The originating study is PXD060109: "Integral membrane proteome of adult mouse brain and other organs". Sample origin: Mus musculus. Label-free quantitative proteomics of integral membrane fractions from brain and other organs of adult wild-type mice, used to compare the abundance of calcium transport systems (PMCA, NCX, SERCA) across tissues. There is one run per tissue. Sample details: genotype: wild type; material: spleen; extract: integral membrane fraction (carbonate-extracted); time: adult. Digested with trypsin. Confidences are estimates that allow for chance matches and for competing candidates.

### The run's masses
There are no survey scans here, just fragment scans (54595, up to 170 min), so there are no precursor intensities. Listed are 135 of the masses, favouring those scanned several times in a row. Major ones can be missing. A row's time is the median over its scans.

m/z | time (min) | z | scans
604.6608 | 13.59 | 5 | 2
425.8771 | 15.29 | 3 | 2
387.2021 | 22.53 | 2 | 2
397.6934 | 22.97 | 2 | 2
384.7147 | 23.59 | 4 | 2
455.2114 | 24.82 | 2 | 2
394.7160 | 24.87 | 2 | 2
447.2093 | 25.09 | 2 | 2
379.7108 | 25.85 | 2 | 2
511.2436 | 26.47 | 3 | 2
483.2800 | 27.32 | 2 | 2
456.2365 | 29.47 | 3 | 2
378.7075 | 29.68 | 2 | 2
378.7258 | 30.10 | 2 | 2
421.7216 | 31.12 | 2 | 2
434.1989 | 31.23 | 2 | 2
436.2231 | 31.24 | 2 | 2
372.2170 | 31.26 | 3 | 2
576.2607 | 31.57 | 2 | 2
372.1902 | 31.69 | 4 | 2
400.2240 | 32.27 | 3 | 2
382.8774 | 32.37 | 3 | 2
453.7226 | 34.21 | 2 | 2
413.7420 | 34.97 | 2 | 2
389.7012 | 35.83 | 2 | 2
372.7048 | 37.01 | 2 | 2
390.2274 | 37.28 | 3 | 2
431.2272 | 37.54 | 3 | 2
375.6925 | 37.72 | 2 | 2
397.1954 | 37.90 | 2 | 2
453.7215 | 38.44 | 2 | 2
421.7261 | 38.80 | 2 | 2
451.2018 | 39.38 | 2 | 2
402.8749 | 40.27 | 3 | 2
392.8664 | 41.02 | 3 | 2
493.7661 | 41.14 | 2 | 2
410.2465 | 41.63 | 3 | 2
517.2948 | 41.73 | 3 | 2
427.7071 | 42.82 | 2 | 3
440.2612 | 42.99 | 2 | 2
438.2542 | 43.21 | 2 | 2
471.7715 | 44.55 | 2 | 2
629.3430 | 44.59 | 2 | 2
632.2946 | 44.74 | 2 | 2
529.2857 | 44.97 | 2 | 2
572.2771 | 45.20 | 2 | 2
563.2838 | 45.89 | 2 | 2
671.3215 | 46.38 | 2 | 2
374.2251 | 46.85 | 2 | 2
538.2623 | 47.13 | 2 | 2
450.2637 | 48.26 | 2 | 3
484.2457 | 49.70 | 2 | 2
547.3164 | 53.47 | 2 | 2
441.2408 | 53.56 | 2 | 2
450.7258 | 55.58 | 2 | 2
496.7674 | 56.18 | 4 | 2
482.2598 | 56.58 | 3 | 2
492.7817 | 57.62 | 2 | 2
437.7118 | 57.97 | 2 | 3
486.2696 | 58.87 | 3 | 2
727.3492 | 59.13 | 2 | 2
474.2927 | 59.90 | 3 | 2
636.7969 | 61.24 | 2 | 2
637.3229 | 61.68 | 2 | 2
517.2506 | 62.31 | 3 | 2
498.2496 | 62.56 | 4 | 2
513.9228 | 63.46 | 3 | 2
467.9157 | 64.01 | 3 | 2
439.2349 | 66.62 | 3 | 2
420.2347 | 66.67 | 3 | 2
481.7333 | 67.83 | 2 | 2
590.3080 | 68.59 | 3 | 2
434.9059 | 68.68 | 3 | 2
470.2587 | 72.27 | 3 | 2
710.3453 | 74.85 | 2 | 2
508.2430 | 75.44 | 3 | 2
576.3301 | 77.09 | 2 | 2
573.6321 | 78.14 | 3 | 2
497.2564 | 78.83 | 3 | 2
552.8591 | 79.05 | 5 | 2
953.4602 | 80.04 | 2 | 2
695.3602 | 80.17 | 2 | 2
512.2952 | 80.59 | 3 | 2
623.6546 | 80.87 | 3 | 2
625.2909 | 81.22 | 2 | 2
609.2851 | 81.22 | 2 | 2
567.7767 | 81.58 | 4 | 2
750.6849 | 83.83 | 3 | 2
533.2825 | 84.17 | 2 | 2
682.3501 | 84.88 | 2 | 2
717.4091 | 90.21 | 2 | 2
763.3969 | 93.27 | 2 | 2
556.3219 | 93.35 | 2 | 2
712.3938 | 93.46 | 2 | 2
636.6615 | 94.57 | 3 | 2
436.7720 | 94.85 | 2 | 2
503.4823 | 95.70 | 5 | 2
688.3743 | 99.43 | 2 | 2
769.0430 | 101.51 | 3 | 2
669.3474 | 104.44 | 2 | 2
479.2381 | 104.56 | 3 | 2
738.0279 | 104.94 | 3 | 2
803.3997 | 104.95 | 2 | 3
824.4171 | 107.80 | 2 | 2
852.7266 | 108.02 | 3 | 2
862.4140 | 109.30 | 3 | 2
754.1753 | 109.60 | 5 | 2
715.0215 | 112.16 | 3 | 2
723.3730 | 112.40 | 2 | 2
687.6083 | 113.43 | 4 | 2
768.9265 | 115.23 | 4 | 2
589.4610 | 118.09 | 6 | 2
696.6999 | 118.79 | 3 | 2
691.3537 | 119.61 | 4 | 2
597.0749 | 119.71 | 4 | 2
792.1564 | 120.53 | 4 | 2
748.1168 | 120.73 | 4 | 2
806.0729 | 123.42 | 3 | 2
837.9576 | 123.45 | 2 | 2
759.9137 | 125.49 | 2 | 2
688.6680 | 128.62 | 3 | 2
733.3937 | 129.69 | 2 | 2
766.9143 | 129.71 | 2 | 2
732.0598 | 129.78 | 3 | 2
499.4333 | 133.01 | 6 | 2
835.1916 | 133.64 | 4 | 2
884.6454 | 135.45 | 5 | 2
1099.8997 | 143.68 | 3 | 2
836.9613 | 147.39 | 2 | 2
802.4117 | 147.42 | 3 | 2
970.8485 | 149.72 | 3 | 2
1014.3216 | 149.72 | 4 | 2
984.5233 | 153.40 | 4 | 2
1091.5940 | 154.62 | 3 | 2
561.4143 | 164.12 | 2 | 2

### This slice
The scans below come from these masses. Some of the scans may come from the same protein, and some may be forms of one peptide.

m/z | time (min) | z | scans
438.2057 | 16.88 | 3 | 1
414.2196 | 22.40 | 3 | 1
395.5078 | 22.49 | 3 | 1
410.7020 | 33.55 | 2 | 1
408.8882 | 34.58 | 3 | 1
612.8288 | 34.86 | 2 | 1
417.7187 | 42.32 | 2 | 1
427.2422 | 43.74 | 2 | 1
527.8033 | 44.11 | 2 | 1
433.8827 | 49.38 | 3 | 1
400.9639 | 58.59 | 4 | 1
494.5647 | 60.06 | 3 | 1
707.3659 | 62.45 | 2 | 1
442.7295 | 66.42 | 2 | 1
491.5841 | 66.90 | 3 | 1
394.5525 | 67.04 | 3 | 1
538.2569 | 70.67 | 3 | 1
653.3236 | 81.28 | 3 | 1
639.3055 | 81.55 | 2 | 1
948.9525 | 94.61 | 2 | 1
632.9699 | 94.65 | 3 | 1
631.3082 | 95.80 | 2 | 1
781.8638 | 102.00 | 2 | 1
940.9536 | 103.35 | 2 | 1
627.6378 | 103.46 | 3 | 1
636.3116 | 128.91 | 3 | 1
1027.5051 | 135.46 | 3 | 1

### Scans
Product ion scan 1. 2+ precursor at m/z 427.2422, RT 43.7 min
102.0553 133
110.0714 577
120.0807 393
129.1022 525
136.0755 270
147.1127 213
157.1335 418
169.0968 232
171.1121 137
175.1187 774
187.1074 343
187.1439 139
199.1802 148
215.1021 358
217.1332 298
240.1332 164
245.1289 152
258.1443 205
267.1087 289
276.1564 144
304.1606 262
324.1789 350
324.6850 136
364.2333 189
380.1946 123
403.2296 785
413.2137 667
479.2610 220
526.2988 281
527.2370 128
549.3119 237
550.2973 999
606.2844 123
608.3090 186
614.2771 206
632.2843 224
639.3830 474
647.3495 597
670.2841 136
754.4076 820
Peaks accounted for: y1 147.1127, y2 276.1564, y3 413.2137, y4 526.2988, y5 639.3830, y6 754.4076, b2 215.1021, y1-H2O 129.1022, y2-H2O 258.1443, a2 187.1074, int. LIH 364.2333, int. IHE 380.1946, int. DLIH 479.2610, Imm-E 102.0553, Imm-H 110.0714
Top candidate: VDLIHEK (99%)
Further peaks fit a co-eluting peptide: KEAESSPFVER [z=3] - y1 175.1187, y2 304.1606, y3 403.2296, y4 550.2973, b6 632.2843, y5 647.3495

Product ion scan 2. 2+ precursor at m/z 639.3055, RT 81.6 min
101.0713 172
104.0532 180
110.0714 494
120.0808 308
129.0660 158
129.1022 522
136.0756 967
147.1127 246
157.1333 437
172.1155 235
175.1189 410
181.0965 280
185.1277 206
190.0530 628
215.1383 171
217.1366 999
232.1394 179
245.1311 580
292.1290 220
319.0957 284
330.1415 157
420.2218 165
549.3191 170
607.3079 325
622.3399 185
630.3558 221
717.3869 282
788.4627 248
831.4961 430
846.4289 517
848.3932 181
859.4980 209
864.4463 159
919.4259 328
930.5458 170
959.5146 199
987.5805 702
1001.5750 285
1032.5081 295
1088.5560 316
Peaks accounted for: y1 175.1189, y2 232.1394, y6 717.3869, y7 846.4289, y8 959.5146, y9 1088.5560, b1 190.0530, b2 319.0957, prec-CH4SO^2 607.3079, Imm-M 104.0532
Top candidate: [+42.0106]-M[+15.9949]ELEEDLKGR (99%)

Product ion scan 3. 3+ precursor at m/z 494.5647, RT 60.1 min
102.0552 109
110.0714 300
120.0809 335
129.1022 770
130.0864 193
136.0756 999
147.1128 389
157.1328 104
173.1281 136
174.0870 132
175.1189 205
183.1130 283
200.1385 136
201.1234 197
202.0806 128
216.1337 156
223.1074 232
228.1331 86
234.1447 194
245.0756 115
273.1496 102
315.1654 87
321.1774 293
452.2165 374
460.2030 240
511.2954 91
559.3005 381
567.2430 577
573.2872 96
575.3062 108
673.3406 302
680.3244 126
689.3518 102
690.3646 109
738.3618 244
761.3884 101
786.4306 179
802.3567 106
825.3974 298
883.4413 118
Peaks accounted for: y1 147.1128, y2 234.1447, y3 321.1774, y4 452.2165, y5 567.2430, y6 680.3244, b2 216.1337, b4 460.2030, b5 573.2872, b7 802.3567, y1-H2O 129.1022, y1-NH3 130.0864, Imm-E 102.0552
Top candidate: SKDEIDNLDMSSK (99%)

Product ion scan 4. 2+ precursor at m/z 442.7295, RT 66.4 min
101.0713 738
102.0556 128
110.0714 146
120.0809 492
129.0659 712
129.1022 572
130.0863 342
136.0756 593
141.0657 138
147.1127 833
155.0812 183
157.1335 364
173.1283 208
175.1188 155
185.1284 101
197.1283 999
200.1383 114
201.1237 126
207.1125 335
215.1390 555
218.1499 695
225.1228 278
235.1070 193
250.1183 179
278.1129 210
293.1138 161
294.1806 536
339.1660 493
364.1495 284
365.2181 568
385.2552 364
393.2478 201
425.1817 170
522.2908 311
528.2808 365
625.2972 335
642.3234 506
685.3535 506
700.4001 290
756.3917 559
Peaks accounted for: y1 147.1127, y2 294.1806, y3 393.2478, y4 522.2908, y5 685.3535, y6 756.3917, b2 129.0659, y1-H2O 129.1022, y1-NH3 130.0863, a2 101.0713, int. AYE 364.1495, Imm-E 102.0556, Imm-F 120.0809, Imm-Y 136.0756
Top candidate: GAAYEVFK (98%)

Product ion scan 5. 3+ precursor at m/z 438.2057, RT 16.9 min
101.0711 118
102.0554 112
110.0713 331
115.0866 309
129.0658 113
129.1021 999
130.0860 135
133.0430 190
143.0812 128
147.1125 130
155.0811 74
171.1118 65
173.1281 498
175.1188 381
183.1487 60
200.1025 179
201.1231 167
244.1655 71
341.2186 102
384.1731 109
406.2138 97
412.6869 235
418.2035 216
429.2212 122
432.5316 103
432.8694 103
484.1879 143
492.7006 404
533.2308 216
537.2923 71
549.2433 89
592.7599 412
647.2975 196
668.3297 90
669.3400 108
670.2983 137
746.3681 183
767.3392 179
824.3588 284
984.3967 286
Peaks accounted for: y1 175.1188, y3 418.2035, y4 533.2308, y5 670.2983, y6 767.3392, y6^2 384.1731, y7 824.3588, y7^2 412.6869, y8 984.3967, y8^2 492.7006, y9^2 549.2433, y10^2 592.7599, y8-NH3^2 484.1879, prec-NH3^3 432.5316, int. GP 155.0811, int. SI-CO 173.1281, int. SI 201.1231, Imm-Q 101.0711, Imm-H 110.0713, Imm-C(cam) 133.0430, prec-NH3^3 M+1 432.8694
Top candidate: KSIC[+57.0215]GPHDQDR (99%)

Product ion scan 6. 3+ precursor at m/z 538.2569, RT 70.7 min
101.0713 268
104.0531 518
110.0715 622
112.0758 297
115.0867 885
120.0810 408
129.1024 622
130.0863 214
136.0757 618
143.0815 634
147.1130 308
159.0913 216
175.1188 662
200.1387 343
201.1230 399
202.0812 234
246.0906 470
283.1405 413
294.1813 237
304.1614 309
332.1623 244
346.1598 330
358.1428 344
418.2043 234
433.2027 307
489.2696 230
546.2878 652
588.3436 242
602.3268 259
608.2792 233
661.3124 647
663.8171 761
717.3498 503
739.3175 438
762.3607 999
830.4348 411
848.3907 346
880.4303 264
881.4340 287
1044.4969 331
Peaks accounted for: y1 147.1130, y2 294.1813, y7 880.4303, b2 143.0815, y1-H2O 129.1024, y1-NH3 130.0863, y14-NH3^2 762.3607, a2 115.0867, int. PGQ 283.1405, Imm-Q 101.0713, Imm-H 110.0715, Imm-F 120.0810, Imm-Y 136.0757, y7 M+1 881.4340
Top candidate: AAGSPGQYSQSFHFK picked at isotope +1 (75%); else something else (25%)

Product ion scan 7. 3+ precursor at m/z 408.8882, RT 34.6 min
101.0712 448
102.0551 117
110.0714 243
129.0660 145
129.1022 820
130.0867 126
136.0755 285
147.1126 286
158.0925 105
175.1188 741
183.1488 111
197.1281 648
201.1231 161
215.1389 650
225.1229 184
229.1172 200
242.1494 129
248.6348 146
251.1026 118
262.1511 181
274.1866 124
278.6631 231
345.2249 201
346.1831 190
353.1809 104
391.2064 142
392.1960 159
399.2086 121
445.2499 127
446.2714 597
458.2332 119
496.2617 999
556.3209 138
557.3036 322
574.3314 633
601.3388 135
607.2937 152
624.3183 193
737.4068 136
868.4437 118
Peaks accounted for: y1 175.1188, y2 262.1511, y3 399.2086, y4 496.2617, y4^2 248.6348, y5 624.3183, y6 737.4068, y7 868.4437, b5 601.3388, y1-NH3 158.0925, y5-NH3 607.2937, Imm-Q 101.0712, Imm-E 102.0551, Imm-H 110.0714
Top candidate: KVEMLQPHSR (99%)

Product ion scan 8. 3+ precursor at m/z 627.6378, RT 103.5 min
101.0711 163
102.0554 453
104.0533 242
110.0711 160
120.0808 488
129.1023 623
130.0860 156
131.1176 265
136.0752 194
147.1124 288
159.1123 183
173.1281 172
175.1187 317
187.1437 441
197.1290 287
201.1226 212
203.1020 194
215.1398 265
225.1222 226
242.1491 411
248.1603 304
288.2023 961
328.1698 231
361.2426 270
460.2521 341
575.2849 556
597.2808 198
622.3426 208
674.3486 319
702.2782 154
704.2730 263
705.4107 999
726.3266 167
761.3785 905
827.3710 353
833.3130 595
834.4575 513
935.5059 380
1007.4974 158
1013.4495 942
Peaks accounted for: y1 147.1124, y2 248.1603, y3 361.2426, y7 705.4107, y8 834.4575, y9 935.5059, b3 328.1698, b6 704.2730, b7 833.3130, y1-H2O 129.1023, y1-NH3 130.0860, int. PVSC[+57.0215]EE 702.2782, Imm-E 102.0554, Imm-M 104.0533
Top candidate: MPVSC[+57.0215]EELTEGSSLLTK (99%)
Further peaks fit a co-eluting peptide: FKDLSSIDTLSVDGDIR [z=3] - y1 175.1187, y2 288.2023, y4 460.2521, y6 674.3486, y7 761.3785, b9 1007.4974

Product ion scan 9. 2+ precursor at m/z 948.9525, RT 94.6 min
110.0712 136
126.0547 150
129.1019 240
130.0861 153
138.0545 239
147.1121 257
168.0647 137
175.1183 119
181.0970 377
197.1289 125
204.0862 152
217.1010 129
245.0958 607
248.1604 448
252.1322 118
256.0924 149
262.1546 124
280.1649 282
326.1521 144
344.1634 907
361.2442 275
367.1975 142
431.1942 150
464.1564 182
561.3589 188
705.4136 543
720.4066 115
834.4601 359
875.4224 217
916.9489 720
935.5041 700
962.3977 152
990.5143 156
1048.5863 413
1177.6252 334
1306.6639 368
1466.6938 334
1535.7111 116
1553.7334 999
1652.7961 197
Relative to scan 8, this peptide measures about 16.00 Da heavier. Shared peaks include that scan's y1, y2, y3, y7, y8 and y9. Moved by the same mass: that scan's b3 to 344.1634.
Peaks accounted for: y1 147.1121, y2 248.1604, y3 361.2442, y5 561.3589, y7 705.4136, y8 834.4601, y9 935.5041, y10 1048.5863, y11 1177.6252, y12 1306.6639, y13 1466.6938, y14 1553.7334, y15 1652.7961, y16^2 875.4224, b2 245.0958, b3 344.1634, b4 431.1942, b8 962.3977, y1-H2O 129.1019, y1-NH3 130.0861, y14-H2O 1535.7111, b2-CH4SO 181.0970, b3-CH4SO 280.1649, b3-H2O 326.1521, b4-CH4SO 367.1975, a2 217.1010, prec-CH4SO^2 916.9489, int. PV 197.1289
Top candidate: M[+15.9949]PVSC[+57.0215]EELTEGSSLLTK (99%)

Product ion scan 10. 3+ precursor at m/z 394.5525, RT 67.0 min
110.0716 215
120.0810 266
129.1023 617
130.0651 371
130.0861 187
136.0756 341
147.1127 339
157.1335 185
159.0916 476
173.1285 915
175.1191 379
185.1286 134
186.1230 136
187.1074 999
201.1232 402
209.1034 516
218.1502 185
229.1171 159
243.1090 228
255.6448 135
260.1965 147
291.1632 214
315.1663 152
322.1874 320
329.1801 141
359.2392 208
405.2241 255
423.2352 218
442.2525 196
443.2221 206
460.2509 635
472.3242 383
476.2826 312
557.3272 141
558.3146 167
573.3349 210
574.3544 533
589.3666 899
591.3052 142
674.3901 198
Peaks accounted for: y1 147.1127, y2 218.1502, y4 460.2509, y5 573.3349, b2 209.1034, b3 322.1874, b4 423.2352, y1-H2O 129.1023, y1-NH3 130.0861, y2-NH3 201.1232, y3-NH3 329.1801, y4-NH3 443.2221, b4-H2O 405.2241, b5-H2O 591.3052, Imm-H 110.0716, Imm-W 159.0916
Top candidate: AHLTWLNQAK (99%)

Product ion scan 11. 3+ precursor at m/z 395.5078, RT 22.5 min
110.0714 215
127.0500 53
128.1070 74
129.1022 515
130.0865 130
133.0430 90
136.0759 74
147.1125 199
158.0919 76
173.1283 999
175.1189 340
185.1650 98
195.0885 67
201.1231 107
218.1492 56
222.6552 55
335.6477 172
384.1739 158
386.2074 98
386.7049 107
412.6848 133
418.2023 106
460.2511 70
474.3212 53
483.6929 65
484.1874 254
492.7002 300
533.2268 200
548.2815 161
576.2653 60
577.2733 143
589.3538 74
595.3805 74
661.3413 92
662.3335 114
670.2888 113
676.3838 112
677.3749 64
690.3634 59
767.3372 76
Compared with scan 5, this peptide measures about 128.09 Da lighter. Shared peaks include scan 5's y1, y3, y4, y5, y6, y6^2, y7^2 and y8^2.
Peaks accounted for: y1 175.1189, y3 418.2023, y4 533.2268, y5 670.2888, y5^2 335.6477, y6 767.3372, y6^2 384.1739, y7^2 412.6848, y8^2 492.7002, b2 201.1231, y1-NH3 158.0919, y8-H2O^2 483.6929, y8-NH3^2 484.1874, a2 173.1283, Imm-H 110.0714, Imm-C(cam) 133.0430
Top candidate: SIC[+57.0215]GPHDQDR (99%)

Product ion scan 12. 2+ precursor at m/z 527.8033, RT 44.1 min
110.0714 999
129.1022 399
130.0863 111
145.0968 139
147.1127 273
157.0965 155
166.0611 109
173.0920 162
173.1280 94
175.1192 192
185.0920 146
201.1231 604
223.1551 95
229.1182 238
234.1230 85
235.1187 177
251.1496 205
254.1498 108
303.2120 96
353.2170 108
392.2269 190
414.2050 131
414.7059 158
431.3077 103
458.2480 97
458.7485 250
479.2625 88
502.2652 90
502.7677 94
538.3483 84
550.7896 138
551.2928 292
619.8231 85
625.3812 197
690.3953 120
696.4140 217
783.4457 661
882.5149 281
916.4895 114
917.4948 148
Peaks accounted for: y1 175.1192, y4 538.3483, y5 625.3812, y6 696.4140, y7 783.4457, y7^2 392.2269, y8 882.5149, b2 173.0920, b3-H2O 254.1498, a2 145.0968, int. TV-CO 173.1280, int. TV 201.1231, int. HI-CO 223.1551, int. HI 251.1496, Imm-H 110.0714
Top candidate: ATVSASHIIR (99%)

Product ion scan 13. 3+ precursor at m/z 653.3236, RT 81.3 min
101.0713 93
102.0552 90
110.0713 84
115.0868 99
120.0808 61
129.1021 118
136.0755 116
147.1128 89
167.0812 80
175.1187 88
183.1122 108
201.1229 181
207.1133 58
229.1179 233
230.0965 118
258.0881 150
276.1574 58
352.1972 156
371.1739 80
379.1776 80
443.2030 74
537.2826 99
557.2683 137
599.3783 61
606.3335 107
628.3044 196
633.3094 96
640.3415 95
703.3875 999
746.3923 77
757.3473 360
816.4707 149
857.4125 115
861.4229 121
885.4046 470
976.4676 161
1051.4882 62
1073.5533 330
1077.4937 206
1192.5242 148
Peaks accounted for: y1 175.1187, y5 606.3335, y6 703.3875, y6^2 352.1972, y7 816.4707, y9 1073.5533, y9^2 537.2826, b5 557.2683, b6 628.3044, b7 757.3473, b7^2 379.1776, b8 885.4046, b8^2 443.2030, a8 857.4125, int. PC[+57.0215]-CO 230.0965, int. PC[+57.0215] 258.0881, int. PC[+57.0215]L 371.1739, Imm-Q 101.0713, Imm-E 102.0552, Imm-F 120.0808
Top candidate: RPSSEAEQPC[+57.0215]LPGVQFR (99%)
Further peaks fit a co-eluting peptide: LDTDDLDEIEK [z=2] - y1 147.1128, b2 229.1179, y2 276.1574, y5 633.3094, y6 746.3923, y7 861.4229, y9 1077.4937, y10 1192.5242

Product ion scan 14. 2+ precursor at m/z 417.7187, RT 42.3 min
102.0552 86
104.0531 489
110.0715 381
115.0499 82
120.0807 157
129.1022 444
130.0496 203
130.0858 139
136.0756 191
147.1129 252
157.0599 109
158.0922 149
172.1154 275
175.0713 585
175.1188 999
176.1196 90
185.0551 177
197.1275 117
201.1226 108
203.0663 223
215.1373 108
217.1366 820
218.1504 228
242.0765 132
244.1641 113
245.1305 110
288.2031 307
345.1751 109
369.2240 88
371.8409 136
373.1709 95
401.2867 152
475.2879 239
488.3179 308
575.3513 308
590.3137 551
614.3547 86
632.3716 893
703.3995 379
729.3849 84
Peaks accounted for: y1 175.1188, y2 288.2031, y3 401.2867, y4 488.3179, y5 575.3513, y6 632.3716, b2 203.0663, y1-NH3 158.0922, b2-H2O 185.0551, b3-H2O 242.0765, a2 175.0713, int. SL 201.1226, int. GSSL 345.1751
Top candidate: DSGSSLIR (99%)

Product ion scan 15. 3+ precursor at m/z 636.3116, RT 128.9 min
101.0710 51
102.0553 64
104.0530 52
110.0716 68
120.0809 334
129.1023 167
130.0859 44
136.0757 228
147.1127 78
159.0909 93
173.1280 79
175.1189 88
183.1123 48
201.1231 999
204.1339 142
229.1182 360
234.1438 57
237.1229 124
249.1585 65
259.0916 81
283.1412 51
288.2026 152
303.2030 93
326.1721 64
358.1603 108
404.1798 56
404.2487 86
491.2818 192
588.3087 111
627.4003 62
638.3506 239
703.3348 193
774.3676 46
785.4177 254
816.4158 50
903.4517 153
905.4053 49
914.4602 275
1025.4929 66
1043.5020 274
Peaks accounted for: y1 175.1189, y2 288.2026, y5 588.3087, y6 703.3348, y7 816.4158, y8 903.4517, b7 774.3676, b8 905.4053, a2 249.1585, int. DPL 326.1721, Imm-Q 101.0710, Imm-M 104.0530, Imm-Y 136.0757
Top candidate: LYDPLDGMVSIDGQDIR (98%)

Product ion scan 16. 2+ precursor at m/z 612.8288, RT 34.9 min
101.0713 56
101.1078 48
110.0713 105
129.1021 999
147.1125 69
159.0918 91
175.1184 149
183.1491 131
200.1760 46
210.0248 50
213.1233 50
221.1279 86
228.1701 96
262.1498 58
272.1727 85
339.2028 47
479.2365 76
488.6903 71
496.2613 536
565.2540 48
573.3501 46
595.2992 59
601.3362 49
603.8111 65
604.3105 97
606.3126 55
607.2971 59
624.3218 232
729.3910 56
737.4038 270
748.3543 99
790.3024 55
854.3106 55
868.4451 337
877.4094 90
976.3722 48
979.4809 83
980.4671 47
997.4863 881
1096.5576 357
The same neutral mass as scan 7, at another charge and at about the same time. Shared peaks include scan 7's b5, y1, y2, y4, y5, y6 and y7.
Peaks accounted for: y1 175.1184, y2 262.1498, y4 496.2613, y5 624.3218, y6 737.4038, y7 868.4451, y8 997.4863, y9 1096.5576, b2 228.1701, b5 601.3362, b6 729.3910, y4-NH3 479.2365, y5-H2O 606.3126, y5-NH3 607.2971, y8-H2O 979.4809, y8-NH3 980.4671, b3-H2O 339.2028, a1 101.1078, a2 200.1760, prec-NH3^2 604.3105, Imm-Q 101.0713, Imm-H 110.0713
Top candidate: KVEMLQPHSR (99%)

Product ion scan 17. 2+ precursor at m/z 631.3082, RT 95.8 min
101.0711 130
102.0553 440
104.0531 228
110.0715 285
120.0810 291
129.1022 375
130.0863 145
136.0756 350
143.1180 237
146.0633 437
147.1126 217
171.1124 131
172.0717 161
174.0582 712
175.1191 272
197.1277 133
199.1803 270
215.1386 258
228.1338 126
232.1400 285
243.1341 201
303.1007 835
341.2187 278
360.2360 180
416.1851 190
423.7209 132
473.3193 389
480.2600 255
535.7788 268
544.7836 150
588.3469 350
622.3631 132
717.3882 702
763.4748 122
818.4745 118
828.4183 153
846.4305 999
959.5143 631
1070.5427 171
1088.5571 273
Compared with scan 2, the neutral mass is about 15.99 Da lighter. The peaks in common include that scan's y1, y2, y6, y7, y8 and y9. Moved by the same mass: that scan's b1 to 174.0582, b2 to 303.1007.
Peaks accounted for: y1 175.1191, y2 232.1400, y3 360.2360, y4 473.3193, y5 588.3469, y6 717.3882, y7 846.4305, y7^2 423.7209, y8 959.5143, y8^2 480.2600, y9 1088.5571, y9^2 544.7836, b1 174.0582, b2 303.1007, b3 416.1851, y7-H2O 828.4183, y9-H2O 1070.5427, y9-H2O^2 535.7788, a1 146.0633, int. EL-CO 215.1386, int. EL 243.1341, Imm-E 102.0553, Imm-M 104.0531
Top candidate: [+42.0106]-MELEEDLKGR (99%)

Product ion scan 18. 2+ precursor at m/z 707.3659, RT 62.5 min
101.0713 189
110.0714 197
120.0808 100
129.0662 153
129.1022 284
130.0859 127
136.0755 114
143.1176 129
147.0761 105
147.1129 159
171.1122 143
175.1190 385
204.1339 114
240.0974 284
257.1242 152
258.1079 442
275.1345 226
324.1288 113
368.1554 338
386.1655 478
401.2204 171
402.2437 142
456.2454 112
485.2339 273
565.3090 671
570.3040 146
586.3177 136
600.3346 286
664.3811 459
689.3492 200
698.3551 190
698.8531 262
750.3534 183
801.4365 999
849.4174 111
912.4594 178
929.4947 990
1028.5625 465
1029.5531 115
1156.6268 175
Peaks accounted for: y1 175.1190, y3 402.2437, y4 565.3090, y5 664.3811, y6 801.4365, y6^2 401.2204, y7 929.4947, y8 1028.5625, y9 1156.6268, b2 258.1079, b3 386.1655, b4 485.2339, b6 750.3534, b7 849.4174, y7-NH3 912.4594, y9-NH3^2 570.3040, b2-H2O 240.0974, b3-H2O 368.1554, prec-H2O^2 698.3551, prec-NH3^2 698.8531, int. QQ 257.1242, Imm-Q 101.0713, Imm-H 110.0714, Imm-Y 136.0755
Top candidate: [+27.9949]-TQQVQHVYQVR (85%); else something else (15%)

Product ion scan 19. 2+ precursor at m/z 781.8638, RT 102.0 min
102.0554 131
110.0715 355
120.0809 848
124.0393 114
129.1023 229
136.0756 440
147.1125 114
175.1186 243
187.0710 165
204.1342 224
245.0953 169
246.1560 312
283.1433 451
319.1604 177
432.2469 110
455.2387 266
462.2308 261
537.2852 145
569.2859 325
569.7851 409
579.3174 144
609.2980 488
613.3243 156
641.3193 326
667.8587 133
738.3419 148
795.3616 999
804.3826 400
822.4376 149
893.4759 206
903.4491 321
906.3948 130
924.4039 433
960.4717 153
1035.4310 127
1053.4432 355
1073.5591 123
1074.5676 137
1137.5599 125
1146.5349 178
Peaks accounted for: y1 147.1125, y2 204.1342, y3 319.1604, y4 432.2469, y5 579.3174, y8 822.4376, y9 893.4759, y11 1137.5599, y11^2 569.2859, y1-H2O 129.1023, y11-CH4SO 1073.5591, y11-CH4SO^2 537.2852, a2 283.1433, Imm-F 120.0809, Imm-Y 136.0756, y11^2 M+1 569.7851, y11-CH4SO M+1 1074.5676
Top candidate: FYDPM[+15.9949]AGSVFLDGK (99%)
Further peaks fit a co-eluting peptide: AFVHWYVGEGM[+15.9949]EEGEFSEAR [z=3] - y1 175.1186, y2 246.1560, b4 455.2387, y4 462.2308, y5 609.2980, b5 641.3193, y6 738.3419, y7 795.3616, b6 804.3826, b7 903.4491, y8 924.4039, b8 960.4717, b10 1146.5349

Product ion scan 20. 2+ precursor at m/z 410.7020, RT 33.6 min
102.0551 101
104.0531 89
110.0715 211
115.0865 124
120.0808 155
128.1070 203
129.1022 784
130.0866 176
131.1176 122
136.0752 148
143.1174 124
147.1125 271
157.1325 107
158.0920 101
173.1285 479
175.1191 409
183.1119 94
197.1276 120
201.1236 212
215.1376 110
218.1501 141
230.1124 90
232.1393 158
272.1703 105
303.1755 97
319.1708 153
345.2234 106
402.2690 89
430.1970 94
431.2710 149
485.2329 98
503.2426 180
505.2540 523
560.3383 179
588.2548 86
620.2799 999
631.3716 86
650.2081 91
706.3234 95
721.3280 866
Peaks accounted for: y1 175.1191, y2 232.1393, y3 345.2234, y4 505.2540, y5 620.2799, y6 721.3280, b2 201.1236, y1-NH3 158.0920, b2-H2O 183.1119, a2 173.1285
Top candidate: VTDC[+57.0215]LGR (99%)

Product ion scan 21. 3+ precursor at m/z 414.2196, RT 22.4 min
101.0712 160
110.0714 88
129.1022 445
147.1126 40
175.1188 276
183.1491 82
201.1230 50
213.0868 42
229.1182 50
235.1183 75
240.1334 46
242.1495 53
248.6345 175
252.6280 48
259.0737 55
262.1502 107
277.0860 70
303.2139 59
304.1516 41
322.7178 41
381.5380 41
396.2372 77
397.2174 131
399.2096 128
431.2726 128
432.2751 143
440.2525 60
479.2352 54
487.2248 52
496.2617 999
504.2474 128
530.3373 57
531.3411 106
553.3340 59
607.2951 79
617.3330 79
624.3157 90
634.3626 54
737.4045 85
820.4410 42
Relative to scan 16, the neutral mass is about 15.99 Da heavier. Recurring here: that scan's y1, y2, y4, y5 and y6. Shifted by that mass: that scan's b5 to 617.3330.
Peaks accounted for: y1 175.1188, y2 262.1502, y3 399.2096, y4 496.2617, y4^2 248.6345, y5 624.3157, y6 737.4045, b4 504.2474, b4^2 252.6280, b5 617.3330, y4-NH3 479.2352, y5-NH3 607.2951, y5-NH3^2 304.1516, y7-CH4SO 820.4410, b4-CH4SO 440.2525, b4-NH3 487.2248, b5-CH4SO 553.3340, int. VE-CO 201.1230, int. VE 229.1182, int. PH 235.1183, int. LQ 242.1495, int. EM[+15.9949]-H2O 259.0737, int. EM[+15.9949] 277.0860, Imm-Q 101.0712, Imm-H 110.0714
Top candidate: KVEM[+15.9949]LQPHSR (99%)

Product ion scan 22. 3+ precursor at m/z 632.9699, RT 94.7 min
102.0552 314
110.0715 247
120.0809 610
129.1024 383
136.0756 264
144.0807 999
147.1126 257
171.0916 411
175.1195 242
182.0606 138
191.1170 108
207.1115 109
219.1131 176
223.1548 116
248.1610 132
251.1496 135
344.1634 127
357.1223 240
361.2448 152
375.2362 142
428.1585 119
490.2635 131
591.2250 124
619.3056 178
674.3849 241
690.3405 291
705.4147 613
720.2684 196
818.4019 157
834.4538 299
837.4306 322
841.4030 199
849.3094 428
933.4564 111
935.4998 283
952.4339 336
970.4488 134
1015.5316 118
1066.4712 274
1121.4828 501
The same neutral mass as scan 9, at another charge and at about the same time. Recurring here: that scan's b3, y1, y2, y3, y7, y8 and y9.
Peaks accounted for: y1 147.1126, y2 248.1610, y3 361.2448, y7 705.4147, y8 834.4538, y9 935.4998, b3 344.1634, b5 591.2250, b6 720.2684, b7 849.3094, y1-H2O 129.1024, Imm-E 102.0552
Top candidate: M[+15.9949]PVSC[+57.0215]EELTEGSSLLTK (99%)

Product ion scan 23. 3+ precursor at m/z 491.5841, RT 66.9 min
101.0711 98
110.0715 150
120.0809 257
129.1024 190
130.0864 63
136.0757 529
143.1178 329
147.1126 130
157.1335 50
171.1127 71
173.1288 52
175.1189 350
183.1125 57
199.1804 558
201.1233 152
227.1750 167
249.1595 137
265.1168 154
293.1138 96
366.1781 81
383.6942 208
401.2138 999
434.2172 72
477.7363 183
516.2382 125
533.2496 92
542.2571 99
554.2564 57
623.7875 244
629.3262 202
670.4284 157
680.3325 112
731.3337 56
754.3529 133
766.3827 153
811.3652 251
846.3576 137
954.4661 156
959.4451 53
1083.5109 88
Peaks accounted for: y1 175.1189, y3 401.2138, y4 516.2382, y5 629.3262, y6 766.3827, y6^2 383.6942, y7^2 434.2172, y8 954.4661, y8^2 477.7363, y9 1083.5109, y9^2 542.2571, y10^2 623.7875, y11^2 680.3325, b2 227.1750, y9-H2O^2 533.2496, a2 199.1804, int. YE-CO 265.1168, int. YE 293.1138, int. HLD 366.1781, Imm-H 110.0715, Imm-Y 136.0757
Top candidate: ILYESTHLDPER (99%)

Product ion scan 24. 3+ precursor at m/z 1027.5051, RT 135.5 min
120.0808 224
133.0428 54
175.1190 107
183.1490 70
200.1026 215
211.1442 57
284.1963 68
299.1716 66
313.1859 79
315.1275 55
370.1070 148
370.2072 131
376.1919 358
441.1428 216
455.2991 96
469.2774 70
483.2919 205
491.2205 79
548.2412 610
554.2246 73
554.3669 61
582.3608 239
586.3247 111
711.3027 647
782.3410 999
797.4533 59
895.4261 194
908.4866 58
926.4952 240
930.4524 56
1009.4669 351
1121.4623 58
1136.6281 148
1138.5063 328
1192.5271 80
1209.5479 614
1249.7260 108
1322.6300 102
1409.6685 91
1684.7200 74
Peaks accounted for: y1 175.1190, y3 376.1919, y4 491.2205, y5 548.2412, y6 711.3027, y7 782.3410, y8 895.4261, y9 1009.4669, y10 1138.5063, y11 1209.5479, y12 1322.6300, y13 1409.6685, y15 1684.7200, b2 200.1026, b3 313.1859, b4 370.2072, b5 483.2919, b6 582.3608, b8 797.4533, b9 926.4952, b11 1136.6281, y11-NH3 1192.5271, b9-H2O 908.4866, a5 455.2991, a6 554.3669, int. PI-CO 183.1490, int. PI 211.1442, int. LGI 284.1963, int. QLG 299.1716, int. AEN 315.1275, int. PILFD 586.3247, Imm-F 120.0808, Imm-C(cam) 133.0428
Top candidate: AQLGIVSQEPILFDC[+57.0215]SIAENIAYGDNSR (99%)

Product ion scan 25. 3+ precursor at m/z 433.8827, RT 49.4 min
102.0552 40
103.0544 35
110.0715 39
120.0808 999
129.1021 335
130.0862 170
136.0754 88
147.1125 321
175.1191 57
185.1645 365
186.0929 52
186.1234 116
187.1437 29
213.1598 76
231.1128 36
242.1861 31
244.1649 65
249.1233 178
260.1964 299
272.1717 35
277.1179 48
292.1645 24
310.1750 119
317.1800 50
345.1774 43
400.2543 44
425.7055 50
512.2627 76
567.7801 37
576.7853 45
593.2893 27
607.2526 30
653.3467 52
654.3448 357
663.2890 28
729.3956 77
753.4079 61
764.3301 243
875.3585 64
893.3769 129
Peaks accounted for: y1 147.1125, y2 260.1964, y8^2 512.2627, y9^2 576.7853, b2 277.1179, y1-H2O 129.1021, y1-NH3 130.0862, y2-H2O 242.1861, y9-H2O^2 567.7801, a2 249.1233, Imm-E 102.0552, Imm-F 120.0808, Imm-Y 136.0754
Top candidate: FETNNRYDIK (90%)

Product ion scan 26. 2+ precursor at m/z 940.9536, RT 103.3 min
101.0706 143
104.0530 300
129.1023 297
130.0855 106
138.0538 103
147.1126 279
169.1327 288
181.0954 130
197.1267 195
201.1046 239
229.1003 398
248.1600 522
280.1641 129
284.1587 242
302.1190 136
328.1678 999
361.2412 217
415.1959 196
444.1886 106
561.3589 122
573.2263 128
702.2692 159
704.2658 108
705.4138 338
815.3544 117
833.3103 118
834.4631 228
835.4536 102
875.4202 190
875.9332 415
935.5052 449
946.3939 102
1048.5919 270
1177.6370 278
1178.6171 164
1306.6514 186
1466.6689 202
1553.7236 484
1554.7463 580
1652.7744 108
The same neutral mass as scan 8, in a different charge state and at about the same time. Shared peaks include that scan's b6, b7, y1, y2, y3, y7, y8 and y9.
Peaks accounted for: y1 147.1126, y2 248.1600, y3 361.2412, y5 561.3589, y7 705.4138, y8 834.4631, y9 935.5052, y10 1048.5919, y11 1177.6370, y12 1306.6514, y14 1553.7236, y15 1652.7744, y16^2 875.4202, b2 229.1003, b3 328.1678, b4 415.1959, b6 704.2658, b7 833.3103, b8 946.3939, y1-H2O 129.1023, y1-NH3 130.0855, a2 201.1046, int. PV-CO 169.1327, int. PV 197.1267, int. PVS 284.1587, int. PVSC[+57.0215] 444.1886, int. PVSC[+57.0215]EE 702.2692, Imm-M 104.0530
Top candidate: MPVSC[+57.0215]EELTEGSSLLTK (99%)

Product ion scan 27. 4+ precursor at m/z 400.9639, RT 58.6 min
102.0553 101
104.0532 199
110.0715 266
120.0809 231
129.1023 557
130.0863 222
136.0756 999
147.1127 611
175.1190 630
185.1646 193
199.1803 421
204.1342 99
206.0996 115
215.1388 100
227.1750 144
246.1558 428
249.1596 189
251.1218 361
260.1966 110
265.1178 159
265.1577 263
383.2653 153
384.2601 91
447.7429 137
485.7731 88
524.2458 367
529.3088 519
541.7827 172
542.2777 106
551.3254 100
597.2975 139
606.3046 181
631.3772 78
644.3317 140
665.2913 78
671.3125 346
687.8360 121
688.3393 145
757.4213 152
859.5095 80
Against scan 23, the neutral mass is about 128.10 Da heavier. Recurring here: that scan's b2. Shifted by that mass, divided by the ion's charge: scan 23's y3 to 529.3088 (y4 here), y4 to 644.3317 (y5 here), y5 to 757.4213 (y6 here), y6^2 to 447.7429 (y7^2 here), y8^2 to 541.7827 (y9^2 here).
Peaks accounted for: y1 147.1127, y4 529.3088, y4^2 265.1577, y5 644.3317, y6 757.4213, y7^2 447.7429, y9^2 541.7827, y11^2 687.8360, b2 227.1750, y1-H2O 129.1023, y1-NH3 130.0863, y10-H2O^2 597.2975, a2 199.1803, Imm-E 102.0553, Imm-H 110.0715, Imm-Y 136.0756, y11^2 M+1 688.3393
Top candidate: ILYESTHLDPERK (99%)

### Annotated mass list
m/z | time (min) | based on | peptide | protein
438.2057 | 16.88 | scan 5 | KSIC[+57.0215]GPHDQDR | Abcb1a
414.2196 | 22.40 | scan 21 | KVEM[+15.9949]LQPHSR | Itgal
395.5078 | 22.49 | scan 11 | SIC[+57.0215]GPHDQDR | Abcb1a
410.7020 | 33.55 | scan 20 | VTDC[+57.0215]LGR | Plscr4
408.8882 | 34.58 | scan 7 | KVEMLQPHSR | Itgal
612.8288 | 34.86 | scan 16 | KVEMLQPHSR | Itgal
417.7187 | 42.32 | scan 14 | DSGSSLIR | Abcb1a
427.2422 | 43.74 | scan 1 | VDLIHEK | Itgal
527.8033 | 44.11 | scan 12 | ATVSASHIIR | Abcb1a
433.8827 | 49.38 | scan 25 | FETNNRYDIK | Plscr4
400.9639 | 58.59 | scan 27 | ILYESTHLDPERK | Cox20
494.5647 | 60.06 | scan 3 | SKDEIDNLDMSSK | Abcb1a
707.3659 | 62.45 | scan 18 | [+27.9949]-TQQVQHVYQVR | Itgal
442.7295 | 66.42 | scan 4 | GAAYEVFK | Abcb1a
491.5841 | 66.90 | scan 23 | ILYESTHLDPER | Cox20
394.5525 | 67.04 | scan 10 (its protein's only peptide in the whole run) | AHLTWLNQAK | Art4 (rests on one peptide)
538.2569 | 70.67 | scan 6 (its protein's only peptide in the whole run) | AAGSPGQYSQSFHFK picked at isotope +1 (uncertain) | Art4, if the peptide is right (rests on one peptide)
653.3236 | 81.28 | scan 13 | RPSSEAEQPC[+57.0215]LPGVQFR | Itgal
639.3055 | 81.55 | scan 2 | [+42.0106]-M[+15.9949]ELEEDLKGR | Abcb1a
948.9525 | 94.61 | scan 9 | M[+15.9949]PVSC[+57.0215]EELTEGSSLLTK | Itgal
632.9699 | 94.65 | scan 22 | M[+15.9949]PVSC[+57.0215]EELTEGSSLLTK | Itgal
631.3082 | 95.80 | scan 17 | [+42.0106]-MELEEDLKGR | Abcb1a
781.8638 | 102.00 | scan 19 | FYDPM[+15.9949]AGSVFLDGK | Abcb1a (or a close relative)
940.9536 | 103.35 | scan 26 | MPVSC[+57.0215]EELTEGSSLLTK | Itgal
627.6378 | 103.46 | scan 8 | MPVSC[+57.0215]EELTEGSSLLTK | Itgal
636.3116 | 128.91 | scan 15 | LYDPLDGMVSIDGQDIR | Abcb1a
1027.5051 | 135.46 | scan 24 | AQLGIVSQEPILFDC[+57.0215]SIAENIAYGDNSR | Abcb1a (or a close relative)

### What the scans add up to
- Scans 1, 7, 8, 9, 13, 16, 18, 21, 22 and 26: 5 peptides of Integrin alpha-L (Itgal, P24063). These scans cover residues 827-853, 942-952, 1001-1017 and 1078-1084 of its 1162 residues.
- Scans 2, 3, 4, 5, 11, 12, 14, 15, 17, 19 and 24: 10 peptides of ATP-dependent translocase ABCB1 (Abcb1a, P21447). These scans cover residues 1-10, 356-363, 439-455, 640-660, 666-676, 997-1006, 1082-1095 and 1107-1134 of its 1276 residues. 2 of the peptides could also come from a close relative.
- Scans 20 and 25: 2 peptides of Phospholipid scramblase 4 (Plscr4, P58196). These scans cover residues 133-142 and 174-180 of its 326 residues.
- Scans 23 and 27: 2 peptides of Cytochrome c oxidase assembly protein COX20, mitochondrial (Cox20, Q9D7J4). These scans cover residues 98-110 of its 117 residues.